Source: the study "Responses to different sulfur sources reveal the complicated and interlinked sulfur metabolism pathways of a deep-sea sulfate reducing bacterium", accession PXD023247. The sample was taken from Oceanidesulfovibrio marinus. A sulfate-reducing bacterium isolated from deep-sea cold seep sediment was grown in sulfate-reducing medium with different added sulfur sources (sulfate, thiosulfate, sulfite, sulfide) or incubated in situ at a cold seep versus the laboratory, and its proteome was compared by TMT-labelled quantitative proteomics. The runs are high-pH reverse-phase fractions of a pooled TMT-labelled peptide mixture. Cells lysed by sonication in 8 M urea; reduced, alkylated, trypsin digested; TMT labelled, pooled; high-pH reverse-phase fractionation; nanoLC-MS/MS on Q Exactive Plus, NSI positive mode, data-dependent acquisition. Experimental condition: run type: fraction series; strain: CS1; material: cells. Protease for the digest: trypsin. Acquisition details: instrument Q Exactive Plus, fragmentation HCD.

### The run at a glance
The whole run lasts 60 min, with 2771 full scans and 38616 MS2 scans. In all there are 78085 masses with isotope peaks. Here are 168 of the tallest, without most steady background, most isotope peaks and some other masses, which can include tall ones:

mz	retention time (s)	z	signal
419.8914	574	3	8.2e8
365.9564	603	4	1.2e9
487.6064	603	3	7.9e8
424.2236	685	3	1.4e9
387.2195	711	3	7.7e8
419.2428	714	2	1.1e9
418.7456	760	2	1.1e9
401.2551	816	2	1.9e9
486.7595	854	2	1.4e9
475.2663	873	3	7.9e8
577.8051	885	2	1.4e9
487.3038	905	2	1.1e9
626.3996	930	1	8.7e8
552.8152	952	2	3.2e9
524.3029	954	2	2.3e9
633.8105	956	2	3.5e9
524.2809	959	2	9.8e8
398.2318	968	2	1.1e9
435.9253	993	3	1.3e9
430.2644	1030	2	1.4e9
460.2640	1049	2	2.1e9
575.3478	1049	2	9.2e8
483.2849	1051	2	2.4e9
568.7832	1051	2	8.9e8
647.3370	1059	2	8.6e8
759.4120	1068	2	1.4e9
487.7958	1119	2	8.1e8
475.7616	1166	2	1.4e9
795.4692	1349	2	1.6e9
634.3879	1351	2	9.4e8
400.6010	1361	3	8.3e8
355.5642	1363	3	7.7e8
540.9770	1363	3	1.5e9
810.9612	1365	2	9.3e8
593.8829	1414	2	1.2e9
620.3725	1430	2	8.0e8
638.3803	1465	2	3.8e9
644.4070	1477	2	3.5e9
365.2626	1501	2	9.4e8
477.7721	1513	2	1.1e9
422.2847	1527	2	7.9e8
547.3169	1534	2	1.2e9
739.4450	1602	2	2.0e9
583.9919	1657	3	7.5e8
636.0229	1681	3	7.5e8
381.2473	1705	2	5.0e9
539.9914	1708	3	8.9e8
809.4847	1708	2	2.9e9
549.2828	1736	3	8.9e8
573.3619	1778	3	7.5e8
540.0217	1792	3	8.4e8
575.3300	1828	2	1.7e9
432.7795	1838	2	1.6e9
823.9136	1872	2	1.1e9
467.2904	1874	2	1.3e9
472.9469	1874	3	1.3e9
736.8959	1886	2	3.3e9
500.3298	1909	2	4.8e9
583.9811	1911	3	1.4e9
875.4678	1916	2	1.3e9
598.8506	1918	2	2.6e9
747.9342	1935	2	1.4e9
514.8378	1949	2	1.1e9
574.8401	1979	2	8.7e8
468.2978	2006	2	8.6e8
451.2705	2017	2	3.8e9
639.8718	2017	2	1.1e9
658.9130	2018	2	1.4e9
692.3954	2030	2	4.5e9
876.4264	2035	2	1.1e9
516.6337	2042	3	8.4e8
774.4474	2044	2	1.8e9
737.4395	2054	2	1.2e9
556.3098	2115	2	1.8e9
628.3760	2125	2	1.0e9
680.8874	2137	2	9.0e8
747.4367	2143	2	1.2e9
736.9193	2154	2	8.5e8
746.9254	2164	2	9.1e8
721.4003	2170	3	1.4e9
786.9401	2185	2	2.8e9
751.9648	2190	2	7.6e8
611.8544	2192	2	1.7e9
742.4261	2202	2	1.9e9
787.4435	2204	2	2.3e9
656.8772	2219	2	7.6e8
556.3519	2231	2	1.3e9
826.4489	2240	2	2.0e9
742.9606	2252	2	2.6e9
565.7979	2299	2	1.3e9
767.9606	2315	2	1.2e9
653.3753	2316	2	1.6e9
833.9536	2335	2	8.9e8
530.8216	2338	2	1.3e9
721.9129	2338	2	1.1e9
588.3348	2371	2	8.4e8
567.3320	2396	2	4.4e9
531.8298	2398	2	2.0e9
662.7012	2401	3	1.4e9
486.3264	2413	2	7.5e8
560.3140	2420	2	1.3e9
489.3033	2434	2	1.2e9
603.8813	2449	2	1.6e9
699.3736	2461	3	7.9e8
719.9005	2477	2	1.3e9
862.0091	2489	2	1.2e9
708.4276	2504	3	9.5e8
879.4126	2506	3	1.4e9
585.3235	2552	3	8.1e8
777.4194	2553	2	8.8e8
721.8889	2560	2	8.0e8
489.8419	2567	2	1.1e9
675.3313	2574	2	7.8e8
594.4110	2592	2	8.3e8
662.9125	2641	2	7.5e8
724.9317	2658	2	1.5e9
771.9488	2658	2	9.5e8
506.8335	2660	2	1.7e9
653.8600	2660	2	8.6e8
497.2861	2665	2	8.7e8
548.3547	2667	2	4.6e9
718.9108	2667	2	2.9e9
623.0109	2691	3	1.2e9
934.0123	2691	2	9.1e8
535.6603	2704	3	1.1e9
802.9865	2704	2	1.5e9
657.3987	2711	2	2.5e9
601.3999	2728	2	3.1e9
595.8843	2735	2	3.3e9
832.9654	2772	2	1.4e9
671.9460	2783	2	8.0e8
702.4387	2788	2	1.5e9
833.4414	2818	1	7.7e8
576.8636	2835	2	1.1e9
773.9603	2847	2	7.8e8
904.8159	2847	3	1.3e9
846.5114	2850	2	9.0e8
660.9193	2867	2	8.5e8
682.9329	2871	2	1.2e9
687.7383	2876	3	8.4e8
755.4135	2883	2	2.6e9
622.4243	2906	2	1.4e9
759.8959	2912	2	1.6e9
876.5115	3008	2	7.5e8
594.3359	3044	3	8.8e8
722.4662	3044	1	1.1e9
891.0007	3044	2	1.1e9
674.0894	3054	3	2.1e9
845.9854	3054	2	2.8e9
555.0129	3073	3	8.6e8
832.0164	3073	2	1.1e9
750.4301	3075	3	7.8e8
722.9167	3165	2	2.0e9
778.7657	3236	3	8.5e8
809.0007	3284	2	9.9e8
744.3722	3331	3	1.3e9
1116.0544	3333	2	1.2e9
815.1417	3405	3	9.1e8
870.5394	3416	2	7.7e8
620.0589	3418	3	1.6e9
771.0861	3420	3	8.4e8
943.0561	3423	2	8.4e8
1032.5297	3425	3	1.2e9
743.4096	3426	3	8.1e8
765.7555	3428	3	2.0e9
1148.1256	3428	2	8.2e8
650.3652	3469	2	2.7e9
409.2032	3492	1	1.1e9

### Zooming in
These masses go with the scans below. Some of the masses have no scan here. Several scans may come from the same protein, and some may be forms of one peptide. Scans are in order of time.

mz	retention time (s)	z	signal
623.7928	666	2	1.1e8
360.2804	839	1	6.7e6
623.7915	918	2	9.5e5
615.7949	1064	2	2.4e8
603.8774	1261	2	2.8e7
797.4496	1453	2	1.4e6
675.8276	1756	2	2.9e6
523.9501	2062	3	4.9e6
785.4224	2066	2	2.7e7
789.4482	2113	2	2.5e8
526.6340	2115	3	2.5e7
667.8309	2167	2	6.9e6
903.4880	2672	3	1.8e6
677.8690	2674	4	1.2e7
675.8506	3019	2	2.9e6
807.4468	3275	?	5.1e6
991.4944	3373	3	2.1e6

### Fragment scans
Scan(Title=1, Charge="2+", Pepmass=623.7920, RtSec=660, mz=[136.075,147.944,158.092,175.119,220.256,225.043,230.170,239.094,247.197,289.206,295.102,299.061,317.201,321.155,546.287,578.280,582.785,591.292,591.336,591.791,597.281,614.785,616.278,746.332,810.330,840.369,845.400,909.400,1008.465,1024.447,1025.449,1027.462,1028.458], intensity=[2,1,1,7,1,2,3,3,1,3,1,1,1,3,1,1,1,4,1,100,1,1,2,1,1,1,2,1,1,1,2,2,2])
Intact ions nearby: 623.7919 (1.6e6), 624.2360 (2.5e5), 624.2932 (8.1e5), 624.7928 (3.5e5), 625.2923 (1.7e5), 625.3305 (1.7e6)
Best candidate: (tmt)-SM(ox)GEC(cam)VYR [90%]
Source protein: Type I-E CRISPR-associated protein Cas7/Cse4/CasC (cas7e, A0ABX6ND85)
Peaks accounted for: y1 +R 175.119; y4 +C(cam)VY 597.281; b1 +(tmt)-S 317.201; b5 810.330; b6 +V 909.400; y1-NH3 158.092; y2-NH3 321.155; b5-CH4SO 746.332; b6-CH4SO 845.400; b7-CH4SO 1008.465; a1 289.206; precursor-CH4SO^2 591.791; precursor-H2O^2 614.785; imm(Y) 136.075; intact tag 230.170

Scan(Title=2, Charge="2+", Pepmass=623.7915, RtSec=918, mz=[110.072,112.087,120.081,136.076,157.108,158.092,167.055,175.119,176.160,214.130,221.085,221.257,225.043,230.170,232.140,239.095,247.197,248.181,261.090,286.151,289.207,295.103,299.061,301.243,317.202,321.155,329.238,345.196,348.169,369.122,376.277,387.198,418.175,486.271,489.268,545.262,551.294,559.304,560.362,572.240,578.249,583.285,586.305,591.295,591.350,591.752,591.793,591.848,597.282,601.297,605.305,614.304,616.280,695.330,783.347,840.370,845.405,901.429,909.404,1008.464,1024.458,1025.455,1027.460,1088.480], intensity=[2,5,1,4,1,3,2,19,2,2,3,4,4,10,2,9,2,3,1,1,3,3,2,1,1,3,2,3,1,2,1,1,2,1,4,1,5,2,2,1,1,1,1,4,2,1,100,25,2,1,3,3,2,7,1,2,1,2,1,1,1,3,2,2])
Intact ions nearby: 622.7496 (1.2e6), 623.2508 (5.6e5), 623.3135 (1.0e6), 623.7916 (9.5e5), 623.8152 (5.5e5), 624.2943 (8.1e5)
The same precursor as scan 1, but 4 min later. Recurring here: scan 1's b1, b6, y1 and y4.
Best candidate: (tmt)-SM(ox)GEC(cam)VYR [90%]
Source protein: Type I-E CRISPR-associated protein Cas7/Cse4/CasC (cas7e, A0ABX6ND85)
Peaks accounted for: y1 +R 175.119; y4 +C(cam)VY 597.282; y6 +GE 783.347; b1 +(tmt)-S 317.202; b6 909.404; y1-H2O 157.108; y1-NH3 158.092; y2-NH3 321.155; b4-CH4SO 586.305; b6-CH4SO 845.405; b7-CH4SO 1008.464; a1 289.207; precursor-CH4SO^2 591.793; imm(R-NH3) 112.087; imm(Y) 136.076; intact tag 230.170

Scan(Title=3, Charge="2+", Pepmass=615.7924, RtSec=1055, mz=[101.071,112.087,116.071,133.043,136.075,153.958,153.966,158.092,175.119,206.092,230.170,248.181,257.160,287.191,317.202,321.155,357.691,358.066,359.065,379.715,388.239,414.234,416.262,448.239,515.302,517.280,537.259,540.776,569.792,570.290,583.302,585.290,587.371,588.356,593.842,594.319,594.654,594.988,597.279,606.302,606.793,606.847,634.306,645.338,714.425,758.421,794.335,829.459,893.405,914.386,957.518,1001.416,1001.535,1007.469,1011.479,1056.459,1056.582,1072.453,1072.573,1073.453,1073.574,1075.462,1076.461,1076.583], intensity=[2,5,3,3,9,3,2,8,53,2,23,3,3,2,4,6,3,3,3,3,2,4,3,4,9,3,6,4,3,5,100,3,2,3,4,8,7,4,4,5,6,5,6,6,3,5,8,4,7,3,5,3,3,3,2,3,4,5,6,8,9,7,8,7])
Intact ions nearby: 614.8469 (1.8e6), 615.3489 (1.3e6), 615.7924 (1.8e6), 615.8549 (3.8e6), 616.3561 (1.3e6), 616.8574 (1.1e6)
Against scan 2, the neutral mass is about 16.00 Da lighter. The peaks in common include that scan's b1, y1 and y4. Moved by the same mass: that scan's b6 to 893.405.
Best candidate: (tmt)-SMGEC(cam)VYR [99%]
Source protein: Type I-E CRISPR-associated protein Cas7/Cse4/CasC (cas7e, A0ABX6ND85)
Peaks accounted for: y1 +R 175.119; y4 +C(cam)VY 597.279; y7 +MGE 914.386; b1 +(tmt)-S 317.202; b2 +M 448.239; b4 +GE 634.306; b5 +C(cam) 794.335; b6 +V 893.405; b7 +Y 1056.459; y1-NH3 158.092; y2-NH3 321.155; precursor-H2O^2 606.793; imm(R-NH3) 112.087; imm(C(cam)) 133.043; imm(Y) 136.075; intact tag 230.170
Another precursor seems to contribute: (tmt)-GTEQLAQVR (2+, m/z 615.85): b2 388.239; b3 517.280; b4 645.338; y6 714.425; b5 758.421; b6 829.459; b7 957.518; b8 1056.582

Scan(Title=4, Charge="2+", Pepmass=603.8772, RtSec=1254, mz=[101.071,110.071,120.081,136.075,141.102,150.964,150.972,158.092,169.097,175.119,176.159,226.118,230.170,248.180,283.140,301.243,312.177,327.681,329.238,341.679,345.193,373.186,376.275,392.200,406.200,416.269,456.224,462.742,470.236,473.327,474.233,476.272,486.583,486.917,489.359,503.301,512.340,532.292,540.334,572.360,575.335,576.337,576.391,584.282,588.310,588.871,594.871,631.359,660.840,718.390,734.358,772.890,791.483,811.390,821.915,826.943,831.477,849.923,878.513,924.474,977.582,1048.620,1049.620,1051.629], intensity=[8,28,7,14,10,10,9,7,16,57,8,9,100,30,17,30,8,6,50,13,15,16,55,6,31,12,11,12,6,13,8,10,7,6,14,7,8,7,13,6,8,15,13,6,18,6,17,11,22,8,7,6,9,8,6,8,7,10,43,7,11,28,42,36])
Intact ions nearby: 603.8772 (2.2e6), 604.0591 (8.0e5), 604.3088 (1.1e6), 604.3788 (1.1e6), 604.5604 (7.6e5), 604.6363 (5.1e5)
Best candidate: (tmt)-VSSQSLK(tmt) [99%]
Source protein: Type I-E CRISPR-associated protein Cas7/Cse4/CasC (cas7e, A0ABX6ND85)
Peaks accounted for: y1 +K(tmt) 376.275; y2 +L 489.359; y3 +S 576.391; y5 +SQ 791.483; y6 +S 878.513; b1 +(tmt)-V 329.238; b2 +S 416.269; b3 +S 503.301; b4 +Q 631.359; b5 +S 718.390; b6 +L 831.477; a1 301.243; precursor-H2O^2 594.871; imm(Q) 101.071; intact tag 230.170

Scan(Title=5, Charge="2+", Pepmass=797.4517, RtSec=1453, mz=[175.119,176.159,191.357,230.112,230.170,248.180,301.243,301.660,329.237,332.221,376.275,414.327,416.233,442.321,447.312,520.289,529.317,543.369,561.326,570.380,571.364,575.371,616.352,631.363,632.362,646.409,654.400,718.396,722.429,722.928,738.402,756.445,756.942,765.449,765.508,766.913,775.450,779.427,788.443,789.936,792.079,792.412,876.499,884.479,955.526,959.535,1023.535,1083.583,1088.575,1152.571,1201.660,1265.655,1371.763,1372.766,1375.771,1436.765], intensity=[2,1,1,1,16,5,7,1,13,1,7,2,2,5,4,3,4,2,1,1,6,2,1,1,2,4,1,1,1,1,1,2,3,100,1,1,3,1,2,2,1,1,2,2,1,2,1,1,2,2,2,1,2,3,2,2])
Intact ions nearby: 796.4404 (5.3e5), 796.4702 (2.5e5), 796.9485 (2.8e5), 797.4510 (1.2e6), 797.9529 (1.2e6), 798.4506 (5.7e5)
Best candidate: (tmt)-VIEM(ox)TEAQAK(tmt) [99%]
Source protein: Universal stress protein (E8L03_13590, A0ABX6NH18)
Peaks accounted for: y1 +K(tmt) 376.275; y2 +A 447.312; y3 +Q 575.371; y4 +A 646.409; y5 +E 775.450; y6 +T 876.499; y7 +M(ox) 1023.535; y8 +E 1152.571; y9 +I 1265.655; b1 +(tmt)-V 329.237; b2 +I 442.321; b3 +E 571.364; b4 +M(ox) 718.396; y7-CH4SO 959.535; y8-CH4SO 1088.575; y9-CH4SO 1201.660; b4-CH4SO 654.400; b7-CH4SO 955.526; b8-CH4SO 1083.583; a1 301.243; a2 414.327; a3 543.369; precursor-CH4SO^2 765.449; precursor-H2O^2 788.443; intact tag 230.170

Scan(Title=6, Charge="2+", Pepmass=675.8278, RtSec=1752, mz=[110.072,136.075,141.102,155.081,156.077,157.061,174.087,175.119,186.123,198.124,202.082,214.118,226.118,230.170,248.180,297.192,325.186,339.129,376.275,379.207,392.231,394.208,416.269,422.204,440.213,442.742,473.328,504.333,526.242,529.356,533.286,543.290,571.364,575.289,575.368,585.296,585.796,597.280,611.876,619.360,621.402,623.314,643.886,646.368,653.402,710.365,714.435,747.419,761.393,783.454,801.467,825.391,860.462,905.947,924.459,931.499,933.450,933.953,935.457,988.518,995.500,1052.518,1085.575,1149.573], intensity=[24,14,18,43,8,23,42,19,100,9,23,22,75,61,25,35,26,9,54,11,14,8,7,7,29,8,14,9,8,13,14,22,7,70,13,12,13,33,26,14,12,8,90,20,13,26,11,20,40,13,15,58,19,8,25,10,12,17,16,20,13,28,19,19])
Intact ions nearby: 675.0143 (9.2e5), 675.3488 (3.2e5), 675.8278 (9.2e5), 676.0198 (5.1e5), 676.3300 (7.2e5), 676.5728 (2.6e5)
Best candidate: NSPGAVDIAM(ox)FGR [99%]
Source protein: Type I-E CRISPR-associated protein Cas7/Cse4/CasC (cas7e, A0ABX6ND85)
Peaks accounted for: y1 +R 175.119; y3 +FG 379.207; y4 +M(ox) 526.242; y5 +A 597.280; y6 +I 710.365; y7 +D 825.391; y8 +V 924.459; y9 +A 995.500; y10 +G 1052.518; y11 +P 1149.573; y11^2 575.289; b2 +NS 202.082; y5-CH4SO 533.286; y6-CH4SO 646.368; y7-CH4SO 761.393; y8-CH4SO 860.462; y9-CH4SO 931.499; y10-CH4SO 988.518; y11-CH4SO 1085.575; y11-CH4SO^2 543.290; b4-NH3 339.129; a2 174.087; int(PGA) 226.118; int(PGAV) 325.186; int(PGAVD) 440.213

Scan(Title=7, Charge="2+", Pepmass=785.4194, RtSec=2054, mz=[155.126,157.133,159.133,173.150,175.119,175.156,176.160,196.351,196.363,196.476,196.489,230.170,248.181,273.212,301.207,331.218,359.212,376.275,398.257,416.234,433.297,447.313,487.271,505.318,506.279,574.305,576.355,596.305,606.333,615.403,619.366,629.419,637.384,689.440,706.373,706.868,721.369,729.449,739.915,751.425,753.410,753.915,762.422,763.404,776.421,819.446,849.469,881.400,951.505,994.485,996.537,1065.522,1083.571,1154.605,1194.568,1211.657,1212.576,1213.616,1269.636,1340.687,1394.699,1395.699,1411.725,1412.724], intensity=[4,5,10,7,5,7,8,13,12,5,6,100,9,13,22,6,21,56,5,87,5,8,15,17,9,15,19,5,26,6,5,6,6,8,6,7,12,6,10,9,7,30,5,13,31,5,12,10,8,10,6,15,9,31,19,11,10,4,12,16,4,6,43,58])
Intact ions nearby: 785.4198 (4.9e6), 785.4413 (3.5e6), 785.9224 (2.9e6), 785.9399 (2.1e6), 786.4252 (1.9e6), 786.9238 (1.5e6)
Best candidate: (tmt)-AN(deam)ASFC(cam)LAEK(tmt) [99%]
Source protein: Type I-E CRISPR-associated protein Cas7/Cse4/CasC (cas7e, A0ABX6ND85)
Peaks accounted for: y1 +K(tmt) 376.275; y2 +E 505.318; y3 +A 576.355; y4 +L 689.440; y5 +C(cam) 849.469; y6 +F 996.537; y7 +S 1083.571; y8 +A 1154.605; y9 +N(deam) 1269.636; b1 +(tmt)-A 301.207; b2 +N(deam) 416.234; b3 +A 487.271; b4 +S 574.305; b5 +F 721.369; b6 +C(cam) 881.400; b7 +L 994.485; b8 +A 1065.522; b9 +E 1194.568; a1 273.212; precursor-H2O^2 776.421; intact tag 230.170

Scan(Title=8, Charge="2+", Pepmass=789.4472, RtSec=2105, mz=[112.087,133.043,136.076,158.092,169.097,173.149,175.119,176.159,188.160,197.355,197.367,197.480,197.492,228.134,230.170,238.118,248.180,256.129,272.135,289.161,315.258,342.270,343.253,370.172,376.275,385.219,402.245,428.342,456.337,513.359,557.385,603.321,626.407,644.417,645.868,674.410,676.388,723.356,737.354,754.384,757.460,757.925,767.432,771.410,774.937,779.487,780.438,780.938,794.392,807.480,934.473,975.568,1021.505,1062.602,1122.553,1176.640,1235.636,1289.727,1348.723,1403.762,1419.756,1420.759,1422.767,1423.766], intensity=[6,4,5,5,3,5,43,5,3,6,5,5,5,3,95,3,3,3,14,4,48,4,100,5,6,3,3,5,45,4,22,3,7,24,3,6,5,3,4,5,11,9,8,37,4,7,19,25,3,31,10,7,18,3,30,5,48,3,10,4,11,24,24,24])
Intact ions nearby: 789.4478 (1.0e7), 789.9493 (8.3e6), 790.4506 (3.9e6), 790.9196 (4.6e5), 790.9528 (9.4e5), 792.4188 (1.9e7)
Best candidate: (tmt)-ILTSYPASNLNR [99%]
Source protein: Type I-E CRISPR-associated protein Cas7/Cse4/CasC (cas7e, A0ABX6ND85)
Peaks accounted for: y1 +R 175.119; y2 +N 289.161; y3 +L 402.245; y5 +SN 603.321; y7 +PA 771.410; y8 +Y 934.473; y9 +S 1021.505; y10 +T 1122.553; y11 +L 1235.636; b1 +(tmt)-I 343.253; b2 +L 456.337; b3 +T 557.385; b4 +S 644.417; b5 +Y 807.480; b7 +PA 975.568; b8 +S 1062.602; b9 +N 1176.640; b10 +L 1289.727; b11 +N 1403.762; y1-NH3 158.092; y2-NH3 272.135; y3-NH3 385.219; y7-NH3 754.384; b4-H2O 626.407; a1 315.258; a2 428.342; a5 779.487; precursor-H2O^2 780.438; precursor-NH3^2 780.938; int(PA) 169.097; int(NL) 228.134; int(PAS-H2O) 238.118; int(PAS) 256.129; int(PASN) 370.172; imm(R-NH3) 112.087; imm(Y) 136.076; intact tag 230.170

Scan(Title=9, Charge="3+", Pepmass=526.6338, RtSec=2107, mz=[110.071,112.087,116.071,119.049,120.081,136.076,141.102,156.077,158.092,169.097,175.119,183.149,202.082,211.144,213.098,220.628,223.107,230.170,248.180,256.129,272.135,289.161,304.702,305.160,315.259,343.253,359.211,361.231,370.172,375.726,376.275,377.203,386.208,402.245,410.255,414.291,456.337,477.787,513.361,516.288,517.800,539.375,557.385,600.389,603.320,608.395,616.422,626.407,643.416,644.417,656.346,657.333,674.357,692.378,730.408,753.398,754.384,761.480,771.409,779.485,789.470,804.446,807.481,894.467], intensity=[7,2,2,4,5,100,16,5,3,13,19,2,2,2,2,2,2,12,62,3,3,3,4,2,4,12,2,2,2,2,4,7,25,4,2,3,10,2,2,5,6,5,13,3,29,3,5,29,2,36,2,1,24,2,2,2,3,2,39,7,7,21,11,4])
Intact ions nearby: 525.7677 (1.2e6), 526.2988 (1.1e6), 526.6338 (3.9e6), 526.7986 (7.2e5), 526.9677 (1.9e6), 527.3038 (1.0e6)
Same neutral mass as scan 8, at another charge and at about the same time. The peaks in common include that scan's b3, b4, b5, y1, y2, y3, y5 and y7.
Best candidate: (tmt)-ILTSYPASNLNR [99%]
Source protein: Type I-E CRISPR-associated protein Cas7/Cse4/CasC (cas7e, A0ABX6ND85)
Peaks accounted for: y1 +R 175.119; y2 +N 289.161; y3 +L 402.245; y4 +N 516.288; y5 +S 603.320; y6 +A 674.357; y7 +P 771.409; y7^2 386.208; b1 +(tmt)-I 343.253; b2 +L 456.337; b3 +T 557.385; b4 +S 644.417; b5 +Y 807.481; y1-NH3 158.092; y2-NH3 272.135; y6-H2O 656.346; y6-NH3 657.333; y7-H2O 753.398; y7-NH3 754.384; y7-H2O^2 377.203; b3-H2O 539.375; b4-H2O 626.407; b5-H2O 789.470; a1 315.259; a4 616.422; a5 779.485; int(PA-CO) 141.102; int(PA) 169.097; int(SN) 202.082; int(PAS) 256.129; int(PASN) 370.172; imm(R-NH3) 112.087; imm(Y) 136.076; intact tag 230.170

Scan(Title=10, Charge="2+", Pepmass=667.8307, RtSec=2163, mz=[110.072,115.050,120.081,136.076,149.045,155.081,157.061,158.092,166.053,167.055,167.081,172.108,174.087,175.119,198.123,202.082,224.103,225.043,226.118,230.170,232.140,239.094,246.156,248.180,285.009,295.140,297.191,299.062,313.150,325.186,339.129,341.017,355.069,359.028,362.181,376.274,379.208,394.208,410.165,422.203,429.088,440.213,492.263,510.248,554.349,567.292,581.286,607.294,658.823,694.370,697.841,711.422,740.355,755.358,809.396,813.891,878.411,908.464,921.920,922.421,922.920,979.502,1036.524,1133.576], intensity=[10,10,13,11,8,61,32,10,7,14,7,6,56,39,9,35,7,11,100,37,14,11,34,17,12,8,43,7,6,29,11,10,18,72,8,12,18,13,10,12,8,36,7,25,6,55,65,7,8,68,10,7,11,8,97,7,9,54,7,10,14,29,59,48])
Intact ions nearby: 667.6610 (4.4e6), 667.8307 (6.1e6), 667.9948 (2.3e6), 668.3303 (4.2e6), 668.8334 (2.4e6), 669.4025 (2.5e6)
Compared with scan 6, the neutral mass is about 15.99 Da lighter. Shared peaks include that scan's b2, y1 and y3. Moved by the same mass: scan 6's y4 to 510.248, y5 to 581.286, y6 to 694.370, y7 to 809.396, y8 to 908.464.
Best candidate: NSPGAVDIAMFGR [99%]
Source protein: Type I-E CRISPR-associated protein Cas7/Cse4/CasC (cas7e, A0ABX6ND85)
Peaks accounted for: y1 +R 175.119; y2 +G 232.140; y3 +F 379.208; y4 +M 510.248; y5 +A 581.286; y6 +I 694.370; y7 +D 809.396; y8 +V 908.464; y9 +A 979.502; y10 +G 1036.524; y11 +P 1133.576; y11^2 567.292; b2 +NS 202.082; y1-NH3 158.092; y3-NH3 362.181; b4-NH3 339.129; b5-NH3 410.165; a2 174.087; precursor-H2O^2 658.823; int(PG) 155.081; int(PGA) 226.118; int(SPGA) 313.150; int(PGAV) 325.186; int(PGAVD) 440.213; imm(F) 120.081

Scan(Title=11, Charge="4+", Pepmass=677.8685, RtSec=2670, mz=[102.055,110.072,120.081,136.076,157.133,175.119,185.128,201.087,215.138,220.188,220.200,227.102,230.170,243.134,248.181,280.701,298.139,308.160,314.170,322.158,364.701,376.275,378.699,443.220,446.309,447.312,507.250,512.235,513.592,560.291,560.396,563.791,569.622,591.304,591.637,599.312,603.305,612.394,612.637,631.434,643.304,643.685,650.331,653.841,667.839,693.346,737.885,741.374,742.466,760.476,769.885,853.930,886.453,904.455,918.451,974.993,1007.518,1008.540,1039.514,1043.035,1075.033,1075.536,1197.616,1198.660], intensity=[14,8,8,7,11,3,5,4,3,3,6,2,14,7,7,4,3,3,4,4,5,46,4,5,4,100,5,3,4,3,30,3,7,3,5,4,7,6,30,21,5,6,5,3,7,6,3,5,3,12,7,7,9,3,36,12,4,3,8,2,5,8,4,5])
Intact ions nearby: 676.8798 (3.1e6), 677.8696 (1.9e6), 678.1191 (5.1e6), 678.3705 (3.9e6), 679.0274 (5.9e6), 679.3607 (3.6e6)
Best candidate: (tmt)-EM(ox)HIEQLAHFGPAEIEAIAK(tmt) [99%]
Source protein: Type I-E CRISPR-associated protein Cas7/Cse4/CasC (cas7e, A0ABX6ND85)
Peaks accounted for: y1 +K(tmt) 376.275; y2 +A 447.312; y3 +I 560.396; y3^2 280.701; y4 +A 631.434; y5 +E 760.476; b3 +(tmt)-EM(ox)H 643.304; b3^2 322.158; b4^2 +I 378.699; b5^2 +E 443.220; b6^2 +Q 507.250; b7^2 +L 563.791; b8 +A 1197.616; b8^2 599.312; b9^2 +H 667.839; b10^2 +F 741.374; b11^2 +G 769.885; b11^3 513.592; b13^2 +PA 853.930; b13^3 569.622; b14^2 +E 918.451; b14^3 612.637; b15^2 +I 974.993; b15^3 650.331; b16^2 +E 1039.514; b16^3 693.346; b17^2 +A 1075.033; y5-H2O 742.466; int(LA-CO) 157.133; int(LA) 185.128; int(AE) 201.087; int(IE-CO) 215.138; int(IE) 243.134; int(PAE) 298.139; int(AEI) 314.170; imm(E) 102.055; imm(H) 110.072; imm(F) 120.081; intact tag 230.170; b17^2+i 1075.536

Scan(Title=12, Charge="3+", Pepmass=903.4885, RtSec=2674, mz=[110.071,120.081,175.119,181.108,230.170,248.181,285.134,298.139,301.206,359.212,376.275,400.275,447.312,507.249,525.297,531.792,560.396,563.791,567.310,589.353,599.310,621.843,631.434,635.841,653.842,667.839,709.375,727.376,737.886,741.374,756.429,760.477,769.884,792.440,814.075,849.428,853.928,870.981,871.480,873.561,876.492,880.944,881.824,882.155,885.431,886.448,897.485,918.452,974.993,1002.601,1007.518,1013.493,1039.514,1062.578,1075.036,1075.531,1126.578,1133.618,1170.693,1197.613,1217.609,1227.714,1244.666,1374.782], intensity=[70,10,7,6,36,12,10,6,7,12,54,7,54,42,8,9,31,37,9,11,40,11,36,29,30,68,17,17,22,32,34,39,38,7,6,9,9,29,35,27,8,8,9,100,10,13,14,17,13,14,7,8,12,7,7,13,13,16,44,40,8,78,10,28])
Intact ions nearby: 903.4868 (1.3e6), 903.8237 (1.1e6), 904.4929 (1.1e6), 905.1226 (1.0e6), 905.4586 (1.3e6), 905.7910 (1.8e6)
The same neutral mass as scan 11, in a different charge state and at about the same time. The peaks in common include that scan's b15^2, b16^2, b17^2, y1, y2, y3, y4 and y5.
Best candidate: (tmt)-EM(ox)HIEQLAHFGPAEIEAIAK(tmt) [99%]
Source protein: Type I-E CRISPR-associated protein Cas7/Cse4/CasC (cas7e, A0ABX6ND85)
Peaks accounted for: y1 +K(tmt) 376.275; y2 +A 447.312; y3 +I 560.396; y4 +A 631.434; y5 +E 760.477; y6 +I 873.561; y7 +E 1002.601; y9 +PA 1170.693; y10 +G 1227.714; y11 +F 1374.782; y12^2 +H 756.429; b1 +(tmt)-E 359.212; b5 885.431; b6 +Q 1013.493; b6^2 507.249; b7 +L 1126.578; b7^2 563.791; b8 +A 1197.613; b8^2 599.310; b9^2 +H 667.839; b10^2 +F 741.374; b11^2 +G 769.884; b13^2 +PA 853.928; b14^2 +E 918.452; b15^2 +I 974.993; b16^2 +E 1039.514; b17^2 +A 1075.036; b7-CH4SO 1062.578; b8-CH4SO 1133.618; precursor-CH4SO^3 882.155; precursor-H2O^3 897.485; int(HF) 285.134; int(PAE) 298.139; imm(H) 110.071; imm(F) 120.081; intact tag 230.170; b17^2+i 1075.531

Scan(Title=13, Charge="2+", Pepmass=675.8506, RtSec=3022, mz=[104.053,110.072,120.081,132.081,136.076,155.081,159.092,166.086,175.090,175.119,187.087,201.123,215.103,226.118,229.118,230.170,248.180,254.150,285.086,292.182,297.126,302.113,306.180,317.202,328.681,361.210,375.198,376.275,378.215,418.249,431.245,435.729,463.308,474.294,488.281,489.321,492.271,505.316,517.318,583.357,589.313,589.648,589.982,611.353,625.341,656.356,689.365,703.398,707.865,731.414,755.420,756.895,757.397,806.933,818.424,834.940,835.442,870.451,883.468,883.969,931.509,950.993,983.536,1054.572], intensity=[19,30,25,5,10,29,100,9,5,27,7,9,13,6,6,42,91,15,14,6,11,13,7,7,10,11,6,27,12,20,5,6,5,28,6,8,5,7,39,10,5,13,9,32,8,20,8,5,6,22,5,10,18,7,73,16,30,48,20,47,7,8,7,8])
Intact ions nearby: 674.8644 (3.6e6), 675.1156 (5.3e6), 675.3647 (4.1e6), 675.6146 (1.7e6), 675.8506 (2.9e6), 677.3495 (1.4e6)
Best candidate: (tmt)-NSPGAVDIAMF [90%]
Source protein: Type I-E CRISPR-associated protein Cas7/Cse4/CasC (cas7e, A0ABX6ND85)
Peaks accounted for: y1 +F 166.086; y2 +M 297.126; b2 +(tmt)-NS 431.245; b5 +PGA 656.356; b6 +V 755.420; b7 +D 870.451; b8 +I 983.536; b9 +A 1054.572; imm(M) 104.053; imm(F) 120.081; intact tag 230.170

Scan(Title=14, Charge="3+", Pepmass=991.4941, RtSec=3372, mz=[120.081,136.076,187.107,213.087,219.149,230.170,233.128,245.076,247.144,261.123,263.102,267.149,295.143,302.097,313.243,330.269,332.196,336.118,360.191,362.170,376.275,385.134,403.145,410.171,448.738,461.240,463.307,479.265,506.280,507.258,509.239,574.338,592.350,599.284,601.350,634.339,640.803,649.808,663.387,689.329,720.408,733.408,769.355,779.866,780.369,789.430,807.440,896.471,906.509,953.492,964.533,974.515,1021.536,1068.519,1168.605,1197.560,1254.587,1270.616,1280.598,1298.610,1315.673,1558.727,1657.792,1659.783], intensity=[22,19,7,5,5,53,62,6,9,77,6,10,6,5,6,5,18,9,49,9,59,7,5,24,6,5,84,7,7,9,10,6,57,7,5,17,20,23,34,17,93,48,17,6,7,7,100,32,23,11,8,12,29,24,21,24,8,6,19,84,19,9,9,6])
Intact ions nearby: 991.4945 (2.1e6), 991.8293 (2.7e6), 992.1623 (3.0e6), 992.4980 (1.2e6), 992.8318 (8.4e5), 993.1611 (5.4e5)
Best candidate: (tmt)-FEQVYGDETPYVFFDVSGAESK(tmt) [99%]
Source protein: Type I-E CRISPR-associated protein Cas7/Cse4/CasC (cas7e, A0ABX6ND85)
Peaks accounted for: y1 +K(tmt) 376.275; y2 +S 463.307; y3 +E 592.350; y4 +A 663.387; y4^2 332.196; y5 +G 720.408; y6 +S 807.440; y7 +V 906.509; y8 +D 1021.536; y9 +F 1168.605; y10 +F 1315.673; b2 +(tmt)-FE 506.280; b3 +Q 634.339; b4 +V 733.408; b5 +Y 896.471; b6 +G 953.492; b7 +D 1068.519; b8 +E 1197.560; b9 +T 1298.610; b11 +PY 1558.727; b12 +V 1657.792; y3-H2O 574.338; y6-H2O 789.430; b9-H2O 1280.598; a9 1270.616; int(VS) 187.107; int(VF-CO) 219.149; int(PY-CO) 233.128; int(DE) 245.076; int(VF) 247.144; int(PY) 261.123; int(FD) 263.102; int(FF-CO) 267.149; int(FF) 295.143; int(GDE) 302.097; int(YGD) 336.118; int(PYV) 360.191; int(TPY) 362.170; int(GDET) 403.145; int(FFD) 410.171; int(TPYV) 461.240; int(PYVF) 507.258; int(VFFD) 509.239; int(PYVFFD) 769.355; imm(F) 120.081; imm(Y) 136.076; intact tag 230.170

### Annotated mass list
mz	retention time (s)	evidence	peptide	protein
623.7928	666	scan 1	(tmt)-SM(ox)GEC(cam)VYR	cas7e
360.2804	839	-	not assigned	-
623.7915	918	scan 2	(tmt)-SM(ox)GEC(cam)VYR	cas7e
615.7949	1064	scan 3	(tmt)-SMGEC(cam)VYR	cas7e
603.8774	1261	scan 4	(tmt)-VSSQSLK(tmt)	cas7e
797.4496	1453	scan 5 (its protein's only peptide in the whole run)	(tmt)-VIEM(ox)TEAQAK(tmt)	Universal stress protein (A0ABX6NH18) (rests on one peptide)
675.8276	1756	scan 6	NSPGAVDIAM(ox)FGR	cas7e
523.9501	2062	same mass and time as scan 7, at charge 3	(tmt)-AN(deam)ASFC(cam)LAEK(tmt)	cas7e
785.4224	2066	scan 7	(tmt)-AN(deam)ASFC(cam)LAEK(tmt)	cas7e
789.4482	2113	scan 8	(tmt)-ILTSYPASNLNR	cas7e
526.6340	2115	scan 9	(tmt)-ILTSYPASNLNR	cas7e
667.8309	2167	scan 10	NSPGAVDIAMFGR	cas7e
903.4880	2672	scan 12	(tmt)-EM(ox)HIEQLAHFGPAEIEAIAK(tmt)	cas7e
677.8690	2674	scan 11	(tmt)-EM(ox)HIEQLAHFGPAEIEAIAK(tmt)	cas7e
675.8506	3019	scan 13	(tmt)-NSPGAVDIAMF	cas7e
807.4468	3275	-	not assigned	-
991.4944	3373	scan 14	(tmt)-FEQVYGDETPYVFFDVSGAESK(tmt)	cas7e

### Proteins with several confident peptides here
- Scans 1, 2, 3, 4, 6, 7, 8, 9, 10, 11, 12, 13 and 14: 8 peptides of Type I-E CRISPR-associated protein Cas7/Cse4/CasC (cas7e, A0ABX6ND85). These scans cover residues 9-20, 39-45, 68-75, 151-170, 192-204, 311-320 and 357-378 of its 390 residues.